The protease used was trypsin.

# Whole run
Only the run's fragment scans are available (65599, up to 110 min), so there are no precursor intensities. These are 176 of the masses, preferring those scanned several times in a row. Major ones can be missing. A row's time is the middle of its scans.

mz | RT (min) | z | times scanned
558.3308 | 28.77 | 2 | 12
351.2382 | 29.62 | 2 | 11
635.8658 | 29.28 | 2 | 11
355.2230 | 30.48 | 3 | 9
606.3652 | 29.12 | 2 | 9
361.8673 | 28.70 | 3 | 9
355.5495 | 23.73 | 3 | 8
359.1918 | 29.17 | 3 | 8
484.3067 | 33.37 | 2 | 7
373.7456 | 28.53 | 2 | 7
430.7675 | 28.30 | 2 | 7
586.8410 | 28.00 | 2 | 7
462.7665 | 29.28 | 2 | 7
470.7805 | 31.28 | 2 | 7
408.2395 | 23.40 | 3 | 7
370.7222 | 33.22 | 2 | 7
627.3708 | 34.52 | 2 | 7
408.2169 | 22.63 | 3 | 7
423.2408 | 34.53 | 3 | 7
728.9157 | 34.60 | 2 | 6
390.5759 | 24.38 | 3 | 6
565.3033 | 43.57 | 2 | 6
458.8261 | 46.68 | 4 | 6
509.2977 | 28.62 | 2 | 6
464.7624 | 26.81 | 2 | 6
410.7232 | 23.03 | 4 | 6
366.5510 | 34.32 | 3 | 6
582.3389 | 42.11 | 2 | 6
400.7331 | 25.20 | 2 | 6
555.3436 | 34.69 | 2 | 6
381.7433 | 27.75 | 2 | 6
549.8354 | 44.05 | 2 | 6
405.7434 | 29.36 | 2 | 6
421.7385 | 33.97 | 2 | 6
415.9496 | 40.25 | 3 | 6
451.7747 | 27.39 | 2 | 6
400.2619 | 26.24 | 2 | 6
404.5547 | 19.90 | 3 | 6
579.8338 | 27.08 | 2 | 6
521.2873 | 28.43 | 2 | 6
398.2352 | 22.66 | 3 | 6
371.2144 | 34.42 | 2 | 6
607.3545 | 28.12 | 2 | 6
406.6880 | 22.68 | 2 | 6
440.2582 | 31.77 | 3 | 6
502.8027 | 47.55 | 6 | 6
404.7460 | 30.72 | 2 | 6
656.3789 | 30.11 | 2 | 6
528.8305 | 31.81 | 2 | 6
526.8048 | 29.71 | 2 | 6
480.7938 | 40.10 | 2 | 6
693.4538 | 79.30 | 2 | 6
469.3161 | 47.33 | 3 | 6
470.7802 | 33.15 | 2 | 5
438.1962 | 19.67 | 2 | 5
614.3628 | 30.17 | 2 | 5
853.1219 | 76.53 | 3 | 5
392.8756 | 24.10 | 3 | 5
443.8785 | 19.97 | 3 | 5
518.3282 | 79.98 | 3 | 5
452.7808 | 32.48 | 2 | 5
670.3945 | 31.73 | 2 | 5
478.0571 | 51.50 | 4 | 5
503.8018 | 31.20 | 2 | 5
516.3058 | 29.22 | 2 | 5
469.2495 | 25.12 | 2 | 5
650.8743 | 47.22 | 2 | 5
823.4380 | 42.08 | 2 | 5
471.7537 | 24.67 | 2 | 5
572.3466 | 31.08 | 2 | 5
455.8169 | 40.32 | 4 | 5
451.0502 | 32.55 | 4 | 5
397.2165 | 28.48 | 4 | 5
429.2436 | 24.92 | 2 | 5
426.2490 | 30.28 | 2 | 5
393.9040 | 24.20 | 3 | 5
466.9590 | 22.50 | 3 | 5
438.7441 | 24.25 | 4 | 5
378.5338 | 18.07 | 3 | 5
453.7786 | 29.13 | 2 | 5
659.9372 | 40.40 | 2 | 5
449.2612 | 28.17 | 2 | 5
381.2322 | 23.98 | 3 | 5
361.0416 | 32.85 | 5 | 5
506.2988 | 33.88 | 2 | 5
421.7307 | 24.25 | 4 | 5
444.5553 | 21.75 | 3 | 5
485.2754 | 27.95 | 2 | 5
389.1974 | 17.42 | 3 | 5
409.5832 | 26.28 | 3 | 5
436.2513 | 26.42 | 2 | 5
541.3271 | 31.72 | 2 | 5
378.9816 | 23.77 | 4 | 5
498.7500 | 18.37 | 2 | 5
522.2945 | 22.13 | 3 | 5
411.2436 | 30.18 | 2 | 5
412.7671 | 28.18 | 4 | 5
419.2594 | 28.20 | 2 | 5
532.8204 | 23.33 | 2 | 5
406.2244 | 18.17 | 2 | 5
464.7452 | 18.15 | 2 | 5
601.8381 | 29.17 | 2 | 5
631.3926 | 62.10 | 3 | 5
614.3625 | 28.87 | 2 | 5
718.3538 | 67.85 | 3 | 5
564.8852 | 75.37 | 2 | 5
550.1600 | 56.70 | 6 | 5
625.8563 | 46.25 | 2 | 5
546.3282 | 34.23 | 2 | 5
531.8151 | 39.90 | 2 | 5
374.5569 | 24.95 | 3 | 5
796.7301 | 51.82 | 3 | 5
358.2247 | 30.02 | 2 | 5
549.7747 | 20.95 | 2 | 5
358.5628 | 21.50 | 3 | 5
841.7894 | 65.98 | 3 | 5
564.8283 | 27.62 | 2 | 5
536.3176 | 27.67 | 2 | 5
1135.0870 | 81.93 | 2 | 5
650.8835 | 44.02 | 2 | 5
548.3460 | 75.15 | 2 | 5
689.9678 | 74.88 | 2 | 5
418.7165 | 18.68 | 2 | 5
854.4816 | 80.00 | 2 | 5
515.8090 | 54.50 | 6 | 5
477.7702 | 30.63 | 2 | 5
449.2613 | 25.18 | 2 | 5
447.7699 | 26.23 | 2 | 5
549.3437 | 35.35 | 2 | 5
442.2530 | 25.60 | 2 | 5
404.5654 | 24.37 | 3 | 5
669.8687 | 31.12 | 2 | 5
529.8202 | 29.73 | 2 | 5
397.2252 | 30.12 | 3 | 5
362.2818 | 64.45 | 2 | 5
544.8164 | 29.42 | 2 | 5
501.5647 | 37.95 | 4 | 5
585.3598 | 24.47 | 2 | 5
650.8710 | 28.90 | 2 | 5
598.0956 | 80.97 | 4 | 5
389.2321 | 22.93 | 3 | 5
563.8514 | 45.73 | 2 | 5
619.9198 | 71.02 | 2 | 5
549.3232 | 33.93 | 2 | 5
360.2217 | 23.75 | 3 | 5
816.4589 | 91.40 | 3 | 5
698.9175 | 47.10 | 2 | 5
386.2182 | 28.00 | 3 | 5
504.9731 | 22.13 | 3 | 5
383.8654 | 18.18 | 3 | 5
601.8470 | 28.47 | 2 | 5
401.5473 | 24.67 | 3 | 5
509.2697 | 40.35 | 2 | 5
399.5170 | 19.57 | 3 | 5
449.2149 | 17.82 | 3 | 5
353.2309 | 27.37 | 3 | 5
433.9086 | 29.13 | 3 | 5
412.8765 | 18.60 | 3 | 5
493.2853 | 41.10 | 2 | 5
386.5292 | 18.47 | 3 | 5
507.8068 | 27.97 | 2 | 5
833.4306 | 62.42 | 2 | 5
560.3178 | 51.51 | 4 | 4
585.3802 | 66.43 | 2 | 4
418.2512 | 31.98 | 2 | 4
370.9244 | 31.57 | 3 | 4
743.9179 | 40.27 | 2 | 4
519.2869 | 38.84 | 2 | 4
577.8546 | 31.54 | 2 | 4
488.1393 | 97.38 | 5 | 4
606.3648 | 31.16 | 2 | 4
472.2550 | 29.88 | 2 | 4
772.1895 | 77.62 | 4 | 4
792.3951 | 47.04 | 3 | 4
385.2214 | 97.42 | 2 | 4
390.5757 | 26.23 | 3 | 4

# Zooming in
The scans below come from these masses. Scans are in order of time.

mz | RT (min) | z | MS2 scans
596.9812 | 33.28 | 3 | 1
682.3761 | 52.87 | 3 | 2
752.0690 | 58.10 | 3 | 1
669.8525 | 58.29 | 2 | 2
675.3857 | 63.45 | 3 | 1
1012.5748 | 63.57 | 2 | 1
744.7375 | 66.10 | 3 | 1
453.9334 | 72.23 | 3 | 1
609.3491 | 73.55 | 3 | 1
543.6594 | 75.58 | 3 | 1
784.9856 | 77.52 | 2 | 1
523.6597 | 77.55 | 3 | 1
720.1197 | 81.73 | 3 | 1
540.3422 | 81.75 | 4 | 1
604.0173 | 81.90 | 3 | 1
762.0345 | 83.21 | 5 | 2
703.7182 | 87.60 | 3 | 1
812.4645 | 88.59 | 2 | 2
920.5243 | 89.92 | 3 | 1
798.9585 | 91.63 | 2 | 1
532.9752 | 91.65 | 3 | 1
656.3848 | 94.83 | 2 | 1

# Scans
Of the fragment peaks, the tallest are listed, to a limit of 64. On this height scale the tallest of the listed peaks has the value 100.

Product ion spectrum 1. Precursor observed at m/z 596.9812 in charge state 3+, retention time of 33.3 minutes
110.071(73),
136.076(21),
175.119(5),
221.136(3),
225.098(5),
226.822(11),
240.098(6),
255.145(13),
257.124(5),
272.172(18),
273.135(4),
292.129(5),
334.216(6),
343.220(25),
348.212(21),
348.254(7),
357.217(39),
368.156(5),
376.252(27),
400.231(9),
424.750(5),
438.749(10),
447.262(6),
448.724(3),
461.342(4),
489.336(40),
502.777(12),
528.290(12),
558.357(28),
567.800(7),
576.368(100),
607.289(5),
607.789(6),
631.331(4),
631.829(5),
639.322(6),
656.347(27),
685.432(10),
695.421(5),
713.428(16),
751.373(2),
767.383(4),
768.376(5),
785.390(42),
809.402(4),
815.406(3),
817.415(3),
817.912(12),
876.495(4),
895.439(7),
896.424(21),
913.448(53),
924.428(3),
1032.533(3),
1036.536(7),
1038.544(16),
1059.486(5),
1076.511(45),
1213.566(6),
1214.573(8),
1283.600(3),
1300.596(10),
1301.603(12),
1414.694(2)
Ion assignments:
m/z 175.119: y1 +R
m/z 272.172: y2 +P
m/z 400.231: y3 +Q
m/z 528.290: y4 +Q
m/z 656.347: y5 +Q
m/z 785.390: y6 +E
m/z 913.448: y7 +Q
m/z 1076.511: y8 +Y
m/z 1213.566: y9 +H
m/z 607.289: y9(2+)
m/z 1300.596: y10 +S
m/z 376.252: b1 +[TMTpro]-A
m/z 489.336: b2 +I
m/z 576.368: b3 +S
m/z 713.428: b4 +H
m/z 357.217: b4(2+)
m/z 876.495: b5 +Y
m/z 438.749: b5(2+)
m/z 502.777: b6(2+) +Q
m/z 631.331: b8(2+) +EQ
m/z 255.145: y2-NH3
m/z 639.322: y5-NH3
m/z 767.383: y6-H2O
m/z 895.439: y7-H2O
m/z 896.424: y7-NH3
m/z 1059.486: y8-NH3
m/z 558.357: b3-H2O
m/z 695.421: b4-H2O
m/z 348.212: b4-H2O(2+)
m/z 348.254: a1
m/z 461.342: a2
m/z 685.432: a4
m/z 225.098: SH internal
m/z 257.124: QQ internal
m/z 292.129: YQ internal
m/z 110.071: imm(H)
m/z 136.076: imm(Y)
m/z 607.789: y9(2+) iso1
m/z 631.829: b8(2+) iso1
m/z 1214.573: y9 iso1
m/z 1301.603: y10 iso1
Peptide: [TMTpro]-AISHYQEQQQPR
Probability correct: 99%

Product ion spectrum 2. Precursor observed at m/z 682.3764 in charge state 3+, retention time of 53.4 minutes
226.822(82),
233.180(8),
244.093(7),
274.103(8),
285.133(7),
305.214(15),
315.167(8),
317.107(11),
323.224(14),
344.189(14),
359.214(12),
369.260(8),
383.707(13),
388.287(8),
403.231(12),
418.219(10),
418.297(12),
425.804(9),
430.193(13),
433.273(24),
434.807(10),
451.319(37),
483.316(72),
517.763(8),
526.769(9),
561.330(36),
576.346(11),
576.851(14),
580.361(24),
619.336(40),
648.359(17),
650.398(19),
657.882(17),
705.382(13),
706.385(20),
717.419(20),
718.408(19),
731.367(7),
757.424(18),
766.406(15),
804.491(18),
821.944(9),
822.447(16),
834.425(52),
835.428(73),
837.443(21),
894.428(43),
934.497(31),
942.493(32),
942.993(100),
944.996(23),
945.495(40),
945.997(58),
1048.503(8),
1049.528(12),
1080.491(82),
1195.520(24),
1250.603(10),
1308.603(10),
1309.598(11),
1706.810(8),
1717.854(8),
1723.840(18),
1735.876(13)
Ion assignments:
m/z 403.231: y3 +VER
m/z 731.367: y6 +AQE
m/z 894.428: y7 +Y
m/z 1080.491: y9 +AD
m/z 1195.520: y10 +N[Deamidated]
m/z 1308.603: y11 +L
m/z 369.260: b1(2+) +[TMTpro]-K[TMTpro]
m/z 425.804: b2(2+) +L
m/z 483.316: b3(2+) +N[Deamidated]
m/z 576.346: b5(2+) +AD
m/z 657.882: b6(2+) +Y
m/z 757.424: b8(2+) +AQ
m/z 821.944: b9(2+) +E
m/z 305.214: intact tag
m/z 576.851: b5(2+) iso1
m/z 822.447: b9(2+) iso1
m/z 1309.598: y11 iso1
Peptide: [TMTpro]-K[TMTpro]LN[Deamidated]ADYAQEVER
Probability correct: 99%

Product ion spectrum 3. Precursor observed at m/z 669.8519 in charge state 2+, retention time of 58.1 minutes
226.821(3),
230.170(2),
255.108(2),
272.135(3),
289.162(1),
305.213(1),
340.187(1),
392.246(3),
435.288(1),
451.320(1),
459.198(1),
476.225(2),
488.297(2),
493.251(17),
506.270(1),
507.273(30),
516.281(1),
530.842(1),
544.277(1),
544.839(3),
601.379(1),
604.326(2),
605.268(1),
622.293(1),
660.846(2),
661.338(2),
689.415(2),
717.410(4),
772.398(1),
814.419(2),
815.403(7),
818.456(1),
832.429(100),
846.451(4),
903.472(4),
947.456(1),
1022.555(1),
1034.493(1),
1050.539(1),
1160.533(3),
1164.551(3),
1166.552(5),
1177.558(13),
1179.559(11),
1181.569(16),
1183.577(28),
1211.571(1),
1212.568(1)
Ion assignments:
m/z 289.162: y2 +NR
m/z 493.251: y4 +GF
m/z 622.293: y5 +E
m/z 832.429: y7 +PL
m/z 947.456: y8 +D
m/z 392.246: b1 +[TMTpro]-S
m/z 507.273: b2 +D
m/z 604.326: b3 +P
m/z 717.410: b4 +L
m/z 846.451: b5 +E
m/z 903.472: b6 +G
m/z 1050.539: b7 +F
m/z 272.135: y2-NH3
m/z 476.225: y4-NH3
m/z 605.268: y5-NH3
m/z 814.419: y7-H2O
m/z 815.403: y7-NH3
m/z 689.415: a4
m/z 818.456: a5
m/z 660.846: prec-H2O(2+)
m/z 661.338: prec-NH3(2+)
m/z 340.187: PLE internal
m/z 544.277: PLEGF internal
m/z 305.213: intact tag
Peptide: [TMTpro]-SDPLEGFNR
Probability correct: 99%

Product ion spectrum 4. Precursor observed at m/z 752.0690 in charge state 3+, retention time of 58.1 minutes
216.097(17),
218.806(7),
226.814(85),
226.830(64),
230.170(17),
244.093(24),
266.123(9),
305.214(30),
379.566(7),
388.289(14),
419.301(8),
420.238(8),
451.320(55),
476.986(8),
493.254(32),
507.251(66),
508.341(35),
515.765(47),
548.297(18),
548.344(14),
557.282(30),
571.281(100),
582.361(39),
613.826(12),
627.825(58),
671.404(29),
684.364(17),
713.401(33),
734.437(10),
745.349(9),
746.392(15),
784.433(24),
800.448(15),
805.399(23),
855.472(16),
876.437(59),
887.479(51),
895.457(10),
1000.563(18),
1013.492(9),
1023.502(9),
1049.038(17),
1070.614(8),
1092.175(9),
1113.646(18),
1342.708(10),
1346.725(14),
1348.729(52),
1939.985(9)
Ion assignments:
m/z 451.320: y1 +K[TMTpro]
m/z 508.341: y2 +G
m/z 671.404: y3 +Y
m/z 800.448: y4 +E
m/z 887.479: y5 +S
m/z 1000.563: y6 +I
m/z 1113.646: y7 +L
m/z 548.297: b3 +[TMTpro]-AGD
m/z 805.399: b5 +EQ
m/z 876.437: b6 +A
m/z 1013.492: b7 +H
m/z 507.251: b7(2+)
m/z 571.281: b8(2+) +Q
m/z 627.825: b9(2+) +L
m/z 684.364: b10(2+) +I
m/z 746.392: prec-NH3(3+)
m/z 266.123: HQ internal
m/z 305.214: intact tag
Peptide: [TMTpro]-AGDEQAHQLISEYGK[TMTpro]
Probability correct: 99%

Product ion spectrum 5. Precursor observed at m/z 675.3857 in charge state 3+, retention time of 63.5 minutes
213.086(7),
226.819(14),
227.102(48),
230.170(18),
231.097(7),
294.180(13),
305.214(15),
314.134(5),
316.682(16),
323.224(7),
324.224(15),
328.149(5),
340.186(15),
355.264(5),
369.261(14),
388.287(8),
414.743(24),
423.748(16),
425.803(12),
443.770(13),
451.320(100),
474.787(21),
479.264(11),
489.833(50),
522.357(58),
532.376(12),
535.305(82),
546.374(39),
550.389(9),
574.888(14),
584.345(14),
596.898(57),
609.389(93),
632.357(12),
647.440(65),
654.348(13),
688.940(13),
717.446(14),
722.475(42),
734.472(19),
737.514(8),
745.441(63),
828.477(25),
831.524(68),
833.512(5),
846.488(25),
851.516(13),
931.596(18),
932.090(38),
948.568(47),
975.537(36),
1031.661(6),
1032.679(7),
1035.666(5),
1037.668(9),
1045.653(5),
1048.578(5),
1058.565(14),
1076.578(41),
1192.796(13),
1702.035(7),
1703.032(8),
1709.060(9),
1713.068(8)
Ion assignments:
m/z 451.320: y1 +K[TMTpro]
m/z 522.357: y2 +A
m/z 609.389: y3 +S
m/z 722.475: y4 +L
m/z 851.516: y5 +E
m/z 948.568: y6 +P
m/z 474.787: y6(2+)
m/z 535.305: b2 +[TMTpro]-TE
m/z 632.357: b3 +P
m/z 745.441: b4 +L
m/z 846.488: b5 +T
m/z 975.537: b6 +E
m/z 1076.578: b7 +T
m/z 833.512: y5-H2O
m/z 828.477: b5-H2O
m/z 1058.565: b7-H2O
m/z 717.446: a4
m/z 1048.578: a7
m/z 213.086: TE-H2O internal
m/z 227.102: EP internal
m/z 231.097: TE internal
m/z 328.149: ETP internal
m/z 340.186: EPL internal
m/z 305.214: intact tag
Peptide: [TMTpro]-TEPLTETPELSAK[TMTpro]
Probability correct: 99%
Probable second peptide in the scan: [TMTpro]-K[TMTpro]LQLTPSPVK[TMTpro] (3+), giving y2 550.389, y3 647.440, y4 734.472, y5 831.524, y7 1045.653, b5 1192.796

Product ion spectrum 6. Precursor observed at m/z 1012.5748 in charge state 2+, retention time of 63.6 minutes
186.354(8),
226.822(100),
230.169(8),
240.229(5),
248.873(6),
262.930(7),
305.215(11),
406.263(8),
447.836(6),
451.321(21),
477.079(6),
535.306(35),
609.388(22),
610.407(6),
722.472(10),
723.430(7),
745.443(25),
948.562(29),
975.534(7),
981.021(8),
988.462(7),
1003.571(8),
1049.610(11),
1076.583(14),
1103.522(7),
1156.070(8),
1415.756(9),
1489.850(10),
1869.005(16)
Same neutral mass as scan 5, at another charge and at about the same time. Recurring here: scan 5's b2, b4, b6, b7, y1, y3, y4 and y6.
Ion assignments:
m/z 451.321: y1 +K[TMTpro]
m/z 609.388: y3 +SA
m/z 722.472: y4 +L
m/z 948.562: y6 +PE
m/z 1049.610: y7 +T
m/z 1489.850: y11
m/z 406.263: b1 +[TMTpro]-T
m/z 535.306: b2 +E
m/z 745.443: b4 +PL
m/z 975.534: b6 +TE
m/z 1076.583: b7 +T
m/z 1415.756: b10 +PEL
m/z 1003.571: prec-H2O(2+)
m/z 305.215: intact tag
Peptide: [TMTpro]-TEPLTETPELSAK[TMTpro]
Probability correct: 99%

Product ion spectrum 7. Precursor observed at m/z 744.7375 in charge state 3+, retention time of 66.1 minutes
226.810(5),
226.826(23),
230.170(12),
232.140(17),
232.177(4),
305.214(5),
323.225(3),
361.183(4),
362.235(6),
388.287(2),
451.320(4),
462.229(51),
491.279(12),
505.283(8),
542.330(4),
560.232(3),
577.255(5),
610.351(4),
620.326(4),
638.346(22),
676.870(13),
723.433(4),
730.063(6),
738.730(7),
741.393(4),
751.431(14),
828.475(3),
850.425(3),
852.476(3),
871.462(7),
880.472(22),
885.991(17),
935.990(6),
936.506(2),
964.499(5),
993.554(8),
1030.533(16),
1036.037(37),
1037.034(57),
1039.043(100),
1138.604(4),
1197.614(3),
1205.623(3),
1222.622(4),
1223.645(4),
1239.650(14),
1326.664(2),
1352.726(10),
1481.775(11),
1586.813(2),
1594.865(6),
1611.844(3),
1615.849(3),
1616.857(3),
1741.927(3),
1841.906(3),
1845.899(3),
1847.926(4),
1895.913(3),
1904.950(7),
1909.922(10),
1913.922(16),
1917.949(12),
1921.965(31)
Ion assignments:
m/z 232.140: y2 +GR
m/z 361.183: y3 +E
m/z 462.229: y4 +T
m/z 577.255: y5 +D
m/z 505.283: y6(2+) +K[TMTpro]
m/z 1138.604: y7 +E
m/z 1239.650: y8 +T
m/z 620.326: y8(2+)
m/z 1352.726: y9 +I
m/z 676.870: y9(2+)
m/z 1481.775: y10 +E
m/z 741.393: y10(2+)
m/z 1594.865: y11 +I
m/z 1741.927: y12 +F
m/z 871.462: y12(2+)
m/z 935.990: y13(2+) +E
m/z 362.235: b1 +[TMTpro]-G
m/z 491.279: b2 +E
m/z 638.346: b3 +F
m/z 751.431: b4 +I
m/z 880.472: b5 +E
m/z 993.554: b6 +I
m/z 1223.645: b8 +TE
m/z 828.475: b9(2+) +K[TMTpro]
m/z 885.991: b10(2+) +D
m/z 936.506: b11(2+) +T
m/z 560.232: y5-NH3
m/z 1222.622: y8-NH3
m/z 610.351: a3
m/z 723.433: a4
m/z 852.476: a5
m/z 738.730: prec-H2O(3+)
m/z 305.214: intact tag
Peptide: [TMTpro]-GEFIEITEK[TMTpro]DTEGR
Probability correct: 99%

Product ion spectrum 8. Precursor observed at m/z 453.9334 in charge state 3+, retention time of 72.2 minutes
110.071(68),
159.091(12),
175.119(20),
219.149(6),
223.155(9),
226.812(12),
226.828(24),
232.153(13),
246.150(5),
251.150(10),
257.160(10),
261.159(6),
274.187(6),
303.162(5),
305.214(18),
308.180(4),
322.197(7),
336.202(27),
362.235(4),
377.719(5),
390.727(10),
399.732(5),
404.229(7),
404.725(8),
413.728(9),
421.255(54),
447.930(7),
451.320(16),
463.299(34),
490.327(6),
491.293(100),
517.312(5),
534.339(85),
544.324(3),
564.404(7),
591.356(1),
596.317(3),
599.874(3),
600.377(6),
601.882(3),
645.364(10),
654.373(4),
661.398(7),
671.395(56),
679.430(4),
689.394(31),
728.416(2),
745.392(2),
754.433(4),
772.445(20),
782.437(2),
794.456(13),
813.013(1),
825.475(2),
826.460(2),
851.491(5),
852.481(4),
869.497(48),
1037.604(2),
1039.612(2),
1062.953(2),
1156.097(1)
Ion assignments:
m/z 175.119: y1 +R
m/z 274.187: y2 +V
m/z 421.255: y3 +F
m/z 534.339: y4 +L
m/z 671.395: y5 +H
m/z 336.202: y5(2+)
m/z 772.445: y6 +T
m/z 869.497: y7 +P
m/z 491.293: b1 +[TMTpro]-W
m/z 689.394: b3 +PT
m/z 413.728: b4(2+) +H
m/z 257.160: y2-NH3
m/z 404.229: y3-NH3
m/z 517.312: y4-NH3
m/z 654.373: y5-NH3
m/z 754.433: y6-H2O
m/z 377.719: y6-H2O(2+)
m/z 851.491: y7-H2O
m/z 404.725: b4-H2O(2+)
m/z 463.299: a1
m/z 661.398: a3
m/z 447.930: prec-H2O(3+)
m/z 223.155: HL-CO internal
m/z 251.150: HL internal
m/z 261.159: LF internal
m/z 596.317: PTHLF internal
m/z 110.071: imm(H)
m/z 159.091: imm(W)
m/z 305.214: intact tag
Peptide: [TMTpro]-WPTHLFVR
Probability correct: 99%

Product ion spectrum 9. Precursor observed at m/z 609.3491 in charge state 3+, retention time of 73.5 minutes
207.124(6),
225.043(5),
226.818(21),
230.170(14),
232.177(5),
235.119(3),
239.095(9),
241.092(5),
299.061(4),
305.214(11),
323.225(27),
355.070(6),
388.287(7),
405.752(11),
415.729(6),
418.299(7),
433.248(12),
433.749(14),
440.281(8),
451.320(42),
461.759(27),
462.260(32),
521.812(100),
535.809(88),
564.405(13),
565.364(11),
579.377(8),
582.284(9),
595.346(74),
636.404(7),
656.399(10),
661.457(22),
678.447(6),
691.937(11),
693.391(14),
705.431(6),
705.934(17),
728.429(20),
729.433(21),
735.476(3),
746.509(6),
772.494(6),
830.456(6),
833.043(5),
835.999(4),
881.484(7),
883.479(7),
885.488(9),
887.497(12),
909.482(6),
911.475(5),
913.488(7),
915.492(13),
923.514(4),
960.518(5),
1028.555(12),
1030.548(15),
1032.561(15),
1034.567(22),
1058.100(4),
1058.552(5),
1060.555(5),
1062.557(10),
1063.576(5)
Ion assignments:
m/z 451.320: y1 +K[TMTpro]
m/z 564.405: y2 +I
m/z 405.752: y4(2+) +M[Oxidation]V
m/z 693.391: b4
m/z 830.456: b5 +H
m/z 415.729: b5(2+)
m/z 582.284: b7(2+) +WM[Oxidation]
m/z 746.509: y4-CH4SO
m/z 305.214: intact tag
Peptide: [TMTpro]-GMLSHWM[Oxidation]VIK[TMTpro]
Probability correct: 90%

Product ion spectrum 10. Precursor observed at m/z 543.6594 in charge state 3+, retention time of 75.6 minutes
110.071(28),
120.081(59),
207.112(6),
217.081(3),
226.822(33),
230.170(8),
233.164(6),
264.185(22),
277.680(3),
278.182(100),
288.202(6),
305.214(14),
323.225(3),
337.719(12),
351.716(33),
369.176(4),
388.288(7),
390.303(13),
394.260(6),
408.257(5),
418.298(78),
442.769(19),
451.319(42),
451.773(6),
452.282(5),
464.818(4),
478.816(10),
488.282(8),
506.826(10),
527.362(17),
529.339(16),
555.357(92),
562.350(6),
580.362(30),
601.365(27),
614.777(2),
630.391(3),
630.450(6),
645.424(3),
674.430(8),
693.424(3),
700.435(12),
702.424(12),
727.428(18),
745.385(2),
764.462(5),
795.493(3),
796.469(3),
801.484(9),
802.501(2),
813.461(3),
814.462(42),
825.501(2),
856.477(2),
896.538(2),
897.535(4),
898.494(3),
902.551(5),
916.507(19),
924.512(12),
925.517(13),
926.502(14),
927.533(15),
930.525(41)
Ion assignments:
m/z 451.319: y1 +K[TMTpro]
m/z 580.362: y2 +E
m/z 727.428: y3 +F
m/z 814.462: y4 +S
m/z 418.298: b1 +[TMTpro]-L
m/z 555.357: b2 +H
m/z 278.182: b2(2+)
m/z 702.424: b3 +F
m/z 351.716: b3(2+)
m/z 408.257: b4(2+) +I
m/z 451.773: b5(2+) +S
m/z 562.350: y2-H2O
m/z 442.769: b5-H2O(2+)
m/z 390.303: a1
m/z 527.362: a2
m/z 674.430: a3
m/z 110.071: imm(H)
m/z 120.081: imm(F)
m/z 305.214: intact tag
Peptide: [TMTpro]-LHFISFEK[TMTpro]
Probability correct: 99%

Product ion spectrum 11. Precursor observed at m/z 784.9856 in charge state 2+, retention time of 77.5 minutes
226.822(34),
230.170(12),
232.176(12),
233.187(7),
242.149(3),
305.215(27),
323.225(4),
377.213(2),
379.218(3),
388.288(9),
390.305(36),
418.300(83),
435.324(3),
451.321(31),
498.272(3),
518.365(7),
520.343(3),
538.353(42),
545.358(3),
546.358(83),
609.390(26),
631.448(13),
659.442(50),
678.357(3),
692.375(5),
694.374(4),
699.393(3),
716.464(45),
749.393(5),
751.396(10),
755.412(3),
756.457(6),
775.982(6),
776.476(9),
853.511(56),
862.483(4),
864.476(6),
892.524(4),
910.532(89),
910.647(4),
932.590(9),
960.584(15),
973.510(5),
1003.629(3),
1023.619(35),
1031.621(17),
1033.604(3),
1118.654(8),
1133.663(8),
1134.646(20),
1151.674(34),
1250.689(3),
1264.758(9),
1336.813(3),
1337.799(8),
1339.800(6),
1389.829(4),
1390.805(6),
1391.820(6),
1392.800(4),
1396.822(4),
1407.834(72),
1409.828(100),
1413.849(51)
Ion assignments:
m/z 451.321: y1 +K[TMTpro]
m/z 538.353: y2 +S
m/z 609.390: y3 +A
m/z 756.457: y4 +F
m/z 853.511: y5 +P
m/z 910.532: y6 +G
m/z 1023.619: y7 +L
m/z 1151.674: y8 +Q
m/z 418.300: b1 +[TMTpro]-I
m/z 546.358: b2 +Q
m/z 659.442: b3 +L
m/z 716.464: b4 +G
m/z 960.584: b6 +PF
m/z 1031.621: b7 +A
m/z 1118.654: b8 +S
m/z 520.343: y2-H2O
m/z 892.524: y6-H2O
m/z 1133.663: y8-H2O
m/z 1134.646: y8-NH3
m/z 390.305: a1
m/z 518.365: a2
m/z 631.448: a3
m/z 932.590: a6
m/z 1003.629: a7
m/z 775.982: prec-H2O(2+)
m/z 776.476: prec-NH3(2+)
m/z 242.149: QL internal
m/z 305.215: intact tag
Peptide: [TMTpro]-IQLGPFASK[TMTpro]
Probability correct: 99%

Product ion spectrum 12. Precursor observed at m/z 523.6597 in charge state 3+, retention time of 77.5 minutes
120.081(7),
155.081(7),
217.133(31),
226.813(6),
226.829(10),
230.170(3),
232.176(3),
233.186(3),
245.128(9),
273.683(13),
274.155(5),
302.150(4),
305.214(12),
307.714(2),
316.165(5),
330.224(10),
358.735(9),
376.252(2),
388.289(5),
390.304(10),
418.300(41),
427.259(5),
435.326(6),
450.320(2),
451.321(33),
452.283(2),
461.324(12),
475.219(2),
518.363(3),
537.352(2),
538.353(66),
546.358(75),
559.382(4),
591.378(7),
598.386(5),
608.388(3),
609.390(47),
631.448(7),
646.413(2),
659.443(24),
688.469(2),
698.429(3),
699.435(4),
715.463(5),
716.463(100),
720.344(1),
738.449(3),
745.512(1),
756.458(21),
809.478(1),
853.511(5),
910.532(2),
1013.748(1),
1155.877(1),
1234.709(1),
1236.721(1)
The same neutral mass as scan 11, at another charge and at about the same time. Recurring here: scan 11's b3, b4, y1, y2, y3, y4, y5 and y6.
Ion assignments:
m/z 451.321: y1 +K[TMTpro]
m/z 538.353: y2 +S
m/z 609.390: y3 +A
m/z 756.458: y4 +F
m/z 853.511: y5 +P
m/z 427.259: y5(2+)
m/z 910.532: y6 +G
m/z 418.300: b1 +[TMTpro]-I
m/z 546.358: b2 +Q
m/z 659.443: b3 +L
m/z 716.463: b4 +G
m/z 591.378: y3-H2O
m/z 738.449: y4-H2O
m/z 699.435: b4-NH3
m/z 390.304: a1
m/z 518.363: a2
m/z 631.448: a3
m/z 688.469: a4
m/z 155.081: GP internal
m/z 217.133: PF-CO internal
m/z 245.128: PF internal
m/z 302.150: GPF internal
m/z 316.165: PFA internal
m/z 120.081: imm(F)
m/z 305.214: intact tag
Peptide: [TMTpro]-IQLGPFASK[TMTpro]
Probability correct: 99%

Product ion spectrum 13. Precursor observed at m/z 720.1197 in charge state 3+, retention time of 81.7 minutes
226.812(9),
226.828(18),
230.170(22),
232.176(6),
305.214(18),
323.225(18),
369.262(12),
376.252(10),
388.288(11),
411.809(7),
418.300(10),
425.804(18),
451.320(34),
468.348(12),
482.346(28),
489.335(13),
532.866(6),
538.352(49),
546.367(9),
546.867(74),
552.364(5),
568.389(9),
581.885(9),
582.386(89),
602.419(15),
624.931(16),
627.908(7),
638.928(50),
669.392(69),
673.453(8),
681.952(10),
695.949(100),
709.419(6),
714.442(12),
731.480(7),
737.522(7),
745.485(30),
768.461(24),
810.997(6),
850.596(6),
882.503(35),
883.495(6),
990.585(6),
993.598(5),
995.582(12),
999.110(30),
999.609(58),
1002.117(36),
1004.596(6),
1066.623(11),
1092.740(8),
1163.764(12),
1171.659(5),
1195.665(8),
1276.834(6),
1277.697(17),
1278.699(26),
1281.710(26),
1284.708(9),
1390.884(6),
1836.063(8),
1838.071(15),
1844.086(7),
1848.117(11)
Ion assignments:
m/z 451.320: y1 +K[TMTpro]
m/z 538.352: y2 +S
m/z 669.392: y3 +M
m/z 768.461: y4 +V
m/z 882.503: y5 +N
m/z 995.582: y6 +I
m/z 1066.623: y7 +A
m/z 1195.665: y8 +E
m/z 737.522: b1 +[TMTpro]-K[TMTpro]
m/z 369.262: b1(2+)
m/z 850.596: b2 +L
m/z 425.804: b2(2+)
m/z 482.346: b3(2+) +I
m/z 546.867: b4(2+) +E
m/z 1163.764: b5 +A
m/z 582.386: b5(2+)
m/z 638.928: b6(2+) +I
m/z 1390.884: b7 +N
m/z 695.949: b7(2+)
m/z 745.485: b8(2+) +V
m/z 810.997: b9(2+) +M
m/z 714.442: prec-NH3(3+)
m/z 305.214: intact tag
Peptide: [TMTpro]-K[TMTpro]LIEAINVMSK[TMTpro]
Probability correct: 99%

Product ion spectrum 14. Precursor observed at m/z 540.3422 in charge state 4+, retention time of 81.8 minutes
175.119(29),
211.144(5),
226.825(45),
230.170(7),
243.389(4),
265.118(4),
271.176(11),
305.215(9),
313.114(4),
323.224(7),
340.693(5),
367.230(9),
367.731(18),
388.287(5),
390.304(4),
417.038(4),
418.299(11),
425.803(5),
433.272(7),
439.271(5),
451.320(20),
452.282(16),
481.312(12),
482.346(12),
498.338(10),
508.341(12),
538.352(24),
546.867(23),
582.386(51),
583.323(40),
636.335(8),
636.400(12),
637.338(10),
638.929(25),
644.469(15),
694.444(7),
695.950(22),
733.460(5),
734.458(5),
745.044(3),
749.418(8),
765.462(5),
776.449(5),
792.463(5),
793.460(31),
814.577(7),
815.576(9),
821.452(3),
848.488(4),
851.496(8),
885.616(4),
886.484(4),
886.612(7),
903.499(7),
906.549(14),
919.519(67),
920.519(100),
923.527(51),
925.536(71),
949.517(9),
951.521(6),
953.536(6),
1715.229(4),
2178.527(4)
Same neutral mass as scan 13, at another charge and at about the same time. Shared peaks include scan 13's b2(2+), b3(2+), b4(2+), b5(2+), b6(2+), b7(2+), y1 and y2.
Ion assignments:
m/z 451.320: y1 +K[TMTpro]
m/z 538.352: y2 +S
m/z 425.803: b2(2+) +[TMTpro]-K[TMTpro]L
m/z 482.346: b3(2+) +I
m/z 546.867: b4(2+) +E
m/z 582.386: b5(2+) +A
m/z 638.929: b6(2+) +I
m/z 695.950: b7(2+) +N
m/z 305.215: intact tag
Peptide: [TMTpro]-K[TMTpro]LIEAINVMSK[TMTpro]
Probability correct: 99%

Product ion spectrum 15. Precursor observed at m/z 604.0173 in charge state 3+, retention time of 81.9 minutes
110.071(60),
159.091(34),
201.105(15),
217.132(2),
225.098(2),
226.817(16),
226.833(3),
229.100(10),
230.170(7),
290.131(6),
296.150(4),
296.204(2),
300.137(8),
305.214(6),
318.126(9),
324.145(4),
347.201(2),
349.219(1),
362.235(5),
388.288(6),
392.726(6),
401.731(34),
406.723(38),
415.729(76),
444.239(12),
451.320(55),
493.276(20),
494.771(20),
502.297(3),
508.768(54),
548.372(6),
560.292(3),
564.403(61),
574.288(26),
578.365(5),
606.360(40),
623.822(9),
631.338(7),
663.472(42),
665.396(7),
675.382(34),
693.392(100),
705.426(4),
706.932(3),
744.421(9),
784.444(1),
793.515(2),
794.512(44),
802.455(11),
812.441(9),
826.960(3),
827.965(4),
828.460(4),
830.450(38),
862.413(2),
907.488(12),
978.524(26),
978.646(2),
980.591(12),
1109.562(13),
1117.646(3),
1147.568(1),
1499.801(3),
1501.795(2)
Against scan 9, the neutral mass is about 16.00 Da lighter. The peaks in common include that scan's b4, b5, b5(2+), y1 and y2. Shifted by that mass, divided by the ion's charge: scan 9's b7(2+) to 574.288.
Ion assignments:
m/z 451.320: y1 +K[TMTpro]
m/z 564.403: y2 +I
m/z 663.472: y3 +V
m/z 794.512: y4 +M
m/z 980.591: y5 +W
m/z 1117.646: y6 +H
m/z 362.235: b1 +[TMTpro]-G
m/z 493.276: b2 +M
m/z 606.360: b3 +L
m/z 693.392: b4 +S
m/z 830.450: b5 +H
m/z 415.729: b5(2+)
m/z 508.768: b6(2+) +W
m/z 1147.568: b7 +M
m/z 574.288: b7(2+)
m/z 623.822: b8(2+) +V
m/z 675.382: b4-H2O
m/z 812.441: b5-H2O
m/z 406.723: b5-H2O(2+)
m/z 578.365: a3
m/z 665.396: a4
m/z 802.455: a5
m/z 225.098: SH internal
m/z 290.131: WM-CO internal
m/z 296.150: HW-CO internal
m/z 318.126: WM internal
m/z 324.145: HW internal
m/z 110.071: imm(H)
m/z 159.091: imm(W)
m/z 305.214: intact tag
Peptide: [TMTpro]-GMLSHWMVIK[TMTpro]
Probability correct: 99%

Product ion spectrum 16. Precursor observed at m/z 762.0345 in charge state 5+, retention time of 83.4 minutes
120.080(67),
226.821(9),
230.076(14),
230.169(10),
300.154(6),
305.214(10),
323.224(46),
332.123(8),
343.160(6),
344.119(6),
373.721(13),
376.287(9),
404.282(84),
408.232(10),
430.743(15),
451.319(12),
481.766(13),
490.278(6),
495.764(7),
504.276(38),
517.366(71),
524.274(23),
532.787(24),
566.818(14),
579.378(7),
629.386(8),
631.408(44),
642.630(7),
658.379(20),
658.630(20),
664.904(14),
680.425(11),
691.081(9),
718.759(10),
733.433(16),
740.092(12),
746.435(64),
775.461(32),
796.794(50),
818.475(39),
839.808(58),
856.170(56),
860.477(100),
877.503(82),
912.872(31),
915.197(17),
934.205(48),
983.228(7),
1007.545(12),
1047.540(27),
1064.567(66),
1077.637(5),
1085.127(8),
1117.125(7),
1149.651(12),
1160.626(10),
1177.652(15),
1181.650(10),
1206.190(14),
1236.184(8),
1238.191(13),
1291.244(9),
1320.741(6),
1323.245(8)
Ion assignments: nothing assigned
Peptide: unassigned

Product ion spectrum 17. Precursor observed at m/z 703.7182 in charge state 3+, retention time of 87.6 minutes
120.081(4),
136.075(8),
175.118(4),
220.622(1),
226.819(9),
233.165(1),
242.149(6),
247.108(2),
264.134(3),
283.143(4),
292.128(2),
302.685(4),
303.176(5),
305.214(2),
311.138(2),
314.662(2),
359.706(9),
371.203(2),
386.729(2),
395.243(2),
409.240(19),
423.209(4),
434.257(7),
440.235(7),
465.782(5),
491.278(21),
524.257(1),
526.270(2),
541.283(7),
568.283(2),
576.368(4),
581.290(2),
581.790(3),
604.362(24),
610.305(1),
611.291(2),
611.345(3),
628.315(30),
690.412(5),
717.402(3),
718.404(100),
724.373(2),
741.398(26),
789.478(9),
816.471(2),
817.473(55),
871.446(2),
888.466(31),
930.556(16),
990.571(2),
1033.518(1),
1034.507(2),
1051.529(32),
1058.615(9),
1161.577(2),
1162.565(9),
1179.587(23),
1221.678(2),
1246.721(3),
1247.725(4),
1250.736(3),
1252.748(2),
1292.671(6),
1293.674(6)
Ion assignments:
m/z 175.118: y1 +R
m/z 303.176: y3 +GA
m/z 440.235: y4 +H
m/z 220.622: y4(2+)
m/z 541.283: y5 +T
m/z 628.315: y6 +S
m/z 314.662: y6(2+)
m/z 741.398: y7 +I
m/z 371.203: y7(2+)
m/z 888.466: y8 +F
m/z 1051.529: y9 +Y
m/z 526.270: y9(2+)
m/z 1179.587: y10 +Q
m/z 1292.671: y11 +L
m/z 434.257: b1 +[TMTpro]-E
m/z 491.278: b2 +G
m/z 604.362: b3 +L
m/z 718.404: b4 +N
m/z 817.473: b5 +V
m/z 930.556: b6 +L
m/z 1058.615: b7 +Q
m/z 1221.678: b8 +Y
m/z 423.209: y4-NH3
m/z 524.257: y5-NH3
m/z 610.305: y6-H2O
m/z 611.291: y6-NH3
m/z 724.373: y7-NH3
m/z 871.446: y8-NH3
m/z 1033.518: y9-H2O
m/z 1034.507: y9-NH3
m/z 1161.577: y10-H2O
m/z 1162.565: y10-NH3
m/z 581.290: y10-H2O(2+)
m/z 581.790: y10-NH3(2+)
m/z 576.368: a3
m/z 690.412: a4
m/z 789.478: a5
m/z 242.149: LQ internal
m/z 264.134: QY-CO internal
m/z 283.143: YF-CO internal
m/z 292.128: QY internal
m/z 311.138: YF internal
m/z 120.081: imm(F)
m/z 136.075: imm(Y)
m/z 305.214: intact tag
m/z 1293.674: y11 iso1
Peptide: [TMTpro]-EGLNVLQYFISTHGAR
Probability correct: 99%

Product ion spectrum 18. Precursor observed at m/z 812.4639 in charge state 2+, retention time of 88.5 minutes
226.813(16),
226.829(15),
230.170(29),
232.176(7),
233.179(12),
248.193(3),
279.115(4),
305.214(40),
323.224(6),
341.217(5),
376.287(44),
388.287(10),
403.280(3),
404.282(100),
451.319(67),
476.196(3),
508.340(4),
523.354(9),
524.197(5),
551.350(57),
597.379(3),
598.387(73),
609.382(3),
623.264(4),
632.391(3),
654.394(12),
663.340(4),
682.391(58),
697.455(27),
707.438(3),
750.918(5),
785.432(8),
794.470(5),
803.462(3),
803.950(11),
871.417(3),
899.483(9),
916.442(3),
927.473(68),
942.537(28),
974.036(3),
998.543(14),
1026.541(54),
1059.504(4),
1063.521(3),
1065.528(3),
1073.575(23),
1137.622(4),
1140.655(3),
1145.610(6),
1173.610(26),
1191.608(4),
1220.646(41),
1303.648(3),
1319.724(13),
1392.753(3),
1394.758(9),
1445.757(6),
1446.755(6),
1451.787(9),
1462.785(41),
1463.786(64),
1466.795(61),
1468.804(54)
Ion assignments:
m/z 451.319: y1 +K[TMTpro]
m/z 598.387: y2 +F
m/z 697.455: y3 +V
m/z 942.537: y5 +MN
m/z 1073.575: y6 +M
m/z 1220.646: y7 +F
m/z 404.282: b1 +[TMTpro]-V
m/z 551.350: b2 +F
m/z 682.391: b3 +M
m/z 927.473: b5 +MN
m/z 1026.541: b6 +V
m/z 1173.610: b7 +F
m/z 794.470: y4-NH3
m/z 376.287: a1
m/z 523.354: a2
m/z 654.394: a3
m/z 899.483: a5
m/z 998.543: a6
m/z 1145.610: a7
m/z 803.462: prec-H2O(2+)
m/z 803.950: prec-NH3(2+)
m/z 279.115: FM internal
m/z 476.196: MMNV internal
m/z 524.197: FMMN internal
m/z 305.214: intact tag
Peptide: [TMTpro]-VFMMNVFK[TMTpro]
Probability correct: 99%

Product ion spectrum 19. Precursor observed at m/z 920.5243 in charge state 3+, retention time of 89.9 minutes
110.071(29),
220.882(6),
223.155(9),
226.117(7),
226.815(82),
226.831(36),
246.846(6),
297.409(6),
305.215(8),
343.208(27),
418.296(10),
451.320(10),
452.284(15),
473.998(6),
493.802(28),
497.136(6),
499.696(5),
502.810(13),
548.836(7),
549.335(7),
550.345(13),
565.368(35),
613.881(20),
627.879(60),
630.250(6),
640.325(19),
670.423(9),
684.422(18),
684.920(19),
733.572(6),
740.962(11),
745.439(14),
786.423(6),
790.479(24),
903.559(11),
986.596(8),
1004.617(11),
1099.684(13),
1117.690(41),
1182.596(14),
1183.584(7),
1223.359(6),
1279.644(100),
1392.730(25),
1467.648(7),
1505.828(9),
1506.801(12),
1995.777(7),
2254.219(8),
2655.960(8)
Ion assignments:
m/z 343.208: y3 +APR
m/z 1182.596: y11
m/z 1279.644: y12 +P
m/z 640.325: y12(2+)
m/z 1392.730: y13 +L
m/z 1505.828: y14 +I
m/z 418.296: b1 +[TMTpro]-L
m/z 565.368: b2 +F
m/z 790.479: b4 +PQ
m/z 903.559: b5 +I
m/z 1004.617: b6 +T
m/z 1117.690: b7 +L
m/z 627.879: b8(2+) +H
m/z 684.422: b9(2+) +I
m/z 740.962: b10(2+) +L
m/z 986.596: b6-H2O
m/z 1099.684: b7-H2O
m/z 226.117: PQ internal
m/z 110.071: imm(H)
m/z 305.215: intact tag
m/z 684.920: b9(2+) iso1
Peptide: [TMTpro]-LFPQITLHILPPTQVAMPDAPR
Probability correct: 99%

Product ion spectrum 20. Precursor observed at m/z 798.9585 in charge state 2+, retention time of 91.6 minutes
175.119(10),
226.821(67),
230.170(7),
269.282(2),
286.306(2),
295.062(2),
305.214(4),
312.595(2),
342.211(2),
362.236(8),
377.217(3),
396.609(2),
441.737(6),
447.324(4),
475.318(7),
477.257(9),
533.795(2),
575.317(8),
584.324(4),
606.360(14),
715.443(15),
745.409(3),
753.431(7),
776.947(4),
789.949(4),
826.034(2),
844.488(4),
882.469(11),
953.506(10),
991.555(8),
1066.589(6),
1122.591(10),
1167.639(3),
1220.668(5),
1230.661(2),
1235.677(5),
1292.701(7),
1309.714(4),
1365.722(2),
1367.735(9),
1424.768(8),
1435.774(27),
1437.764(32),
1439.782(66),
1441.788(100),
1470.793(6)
Ion assignments:
m/z 175.119: y1 +R
m/z 715.443: y7
m/z 844.488: y8 +E
m/z 991.555: y9 +F
m/z 1122.591: y10 +M
m/z 1235.677: y11 +L
m/z 362.236: b1 +[TMTpro]-G
m/z 475.318: b2 +L
m/z 606.360: b3 +M
m/z 753.431: b4 +F
m/z 882.469: b5 +E
m/z 953.506: b6 +A
m/z 1066.589: b7 +L
m/z 1167.639: b8 +T
m/z 1309.714: b10 +AA
m/z 342.211: y3-NH3
m/z 1220.668: b9-H2O
m/z 447.324: a2
m/z 789.949: prec-H2O(2+)
m/z 305.214: intact tag
Peptide: [TMTpro]-GLMFEALTAAIR
Probability correct: 99%

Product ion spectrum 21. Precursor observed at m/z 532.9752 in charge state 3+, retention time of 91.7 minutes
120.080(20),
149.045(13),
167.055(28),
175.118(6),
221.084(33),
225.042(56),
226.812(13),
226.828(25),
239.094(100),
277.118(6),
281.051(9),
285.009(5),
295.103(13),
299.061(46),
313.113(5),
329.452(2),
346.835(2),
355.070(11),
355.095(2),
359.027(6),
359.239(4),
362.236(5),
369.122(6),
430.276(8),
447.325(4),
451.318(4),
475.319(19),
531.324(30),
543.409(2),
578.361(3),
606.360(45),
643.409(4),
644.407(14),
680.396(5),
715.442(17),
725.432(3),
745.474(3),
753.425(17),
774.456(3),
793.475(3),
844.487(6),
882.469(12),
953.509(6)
The same neutral mass as scan 20, in a different charge state and at about the same time. The peaks in common include that scan's b2, b3, b4, b5, b6, y1, y7 and y8.
Ion assignments:
m/z 175.118: y1 +R
m/z 359.239: y3 +AI
m/z 430.276: y4 +A
m/z 531.324: y5 +T
m/z 644.407: y6 +L
m/z 715.442: y7 +A
m/z 844.487: y8 +E
m/z 362.236: b1 +[TMTpro]-G
m/z 475.319: b2 +L
m/z 606.360: b3 +M
m/z 753.425: b4 +F
m/z 882.469: b5 +E
m/z 953.509: b6 +A
m/z 447.325: a2
m/z 578.361: a3
m/z 725.432: a4
m/z 120.080: imm(F)
Peptide: [TMTpro]-GLMFEALTAAIR
Probability correct: 99%

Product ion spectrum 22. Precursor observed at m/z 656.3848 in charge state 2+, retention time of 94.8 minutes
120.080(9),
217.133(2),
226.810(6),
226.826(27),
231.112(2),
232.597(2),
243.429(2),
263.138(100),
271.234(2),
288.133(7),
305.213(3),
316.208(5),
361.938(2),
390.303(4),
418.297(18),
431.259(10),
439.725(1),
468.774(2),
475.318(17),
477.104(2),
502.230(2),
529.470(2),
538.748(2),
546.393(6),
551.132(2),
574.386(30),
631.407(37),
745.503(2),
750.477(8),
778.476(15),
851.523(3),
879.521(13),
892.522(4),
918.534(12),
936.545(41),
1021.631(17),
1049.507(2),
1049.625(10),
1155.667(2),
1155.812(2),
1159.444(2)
Ion assignments:
m/z 263.138: y2 +PF
m/z 418.297: b1 +[TMTpro]-L
m/z 475.318: b2 +G
m/z 574.386: b3 +V
m/z 631.407: b4 +G
m/z 778.476: b5 +F
m/z 879.521: b6 +T
m/z 936.545: b7 +G
m/z 1049.625: b8 +L
m/z 918.534: b7-H2O
m/z 390.303: a1
m/z 546.393: a3
m/z 750.477: a5
m/z 851.523: a6
m/z 1021.631: a8
m/z 120.080: imm(F)
m/z 305.213: intact tag
Peptide: [TMTpro]-LGVGFTGLPF
Probability correct: 99%

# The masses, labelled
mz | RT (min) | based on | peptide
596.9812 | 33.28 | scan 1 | [TMTpro]-AISHYQEQQQPR
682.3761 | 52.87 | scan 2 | [TMTpro]-K[TMTpro]LN[Deamidated]ADYAQEVER
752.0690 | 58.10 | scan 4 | [TMTpro]-AGDEQAHQLISEYGK[TMTpro]
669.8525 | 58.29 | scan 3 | [TMTpro]-SDPLEGFNR
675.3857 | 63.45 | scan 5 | [TMTpro]-TEPLTETPELSAK[TMTpro]
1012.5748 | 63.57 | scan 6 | [TMTpro]-TEPLTETPELSAK[TMTpro]
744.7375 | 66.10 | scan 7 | [TMTpro]-GEFIEITEK[TMTpro]DTEGR
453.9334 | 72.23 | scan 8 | [TMTpro]-WPTHLFVR
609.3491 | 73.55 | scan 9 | [TMTpro]-GMLSHWM[Oxidation]VIK[TMTpro]
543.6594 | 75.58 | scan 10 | [TMTpro]-LHFISFEK[TMTpro]
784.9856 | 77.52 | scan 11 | [TMTpro]-IQLGPFASK[TMTpro]
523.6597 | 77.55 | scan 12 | [TMTpro]-IQLGPFASK[TMTpro]
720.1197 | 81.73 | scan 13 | [TMTpro]-K[TMTpro]LIEAINVMSK[TMTpro]
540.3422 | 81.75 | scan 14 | [TMTpro]-K[TMTpro]LIEAINVMSK[TMTpro]
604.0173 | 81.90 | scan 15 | [TMTpro]-GMLSHWMVIK[TMTpro]
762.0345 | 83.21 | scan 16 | unlabelled
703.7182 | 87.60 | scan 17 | [TMTpro]-EGLNVLQYFISTHGAR
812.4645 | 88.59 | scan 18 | [TMTpro]-VFMMNVFK[TMTpro]
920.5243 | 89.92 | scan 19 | [TMTpro]-LFPQITLHILPPTQVAMPDAPR
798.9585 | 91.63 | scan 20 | [TMTpro]-GLMFEALTAAIR
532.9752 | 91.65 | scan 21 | [TMTpro]-GLMFEALTAAIR
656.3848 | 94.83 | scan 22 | [TMTpro]-LGVGFTGLPF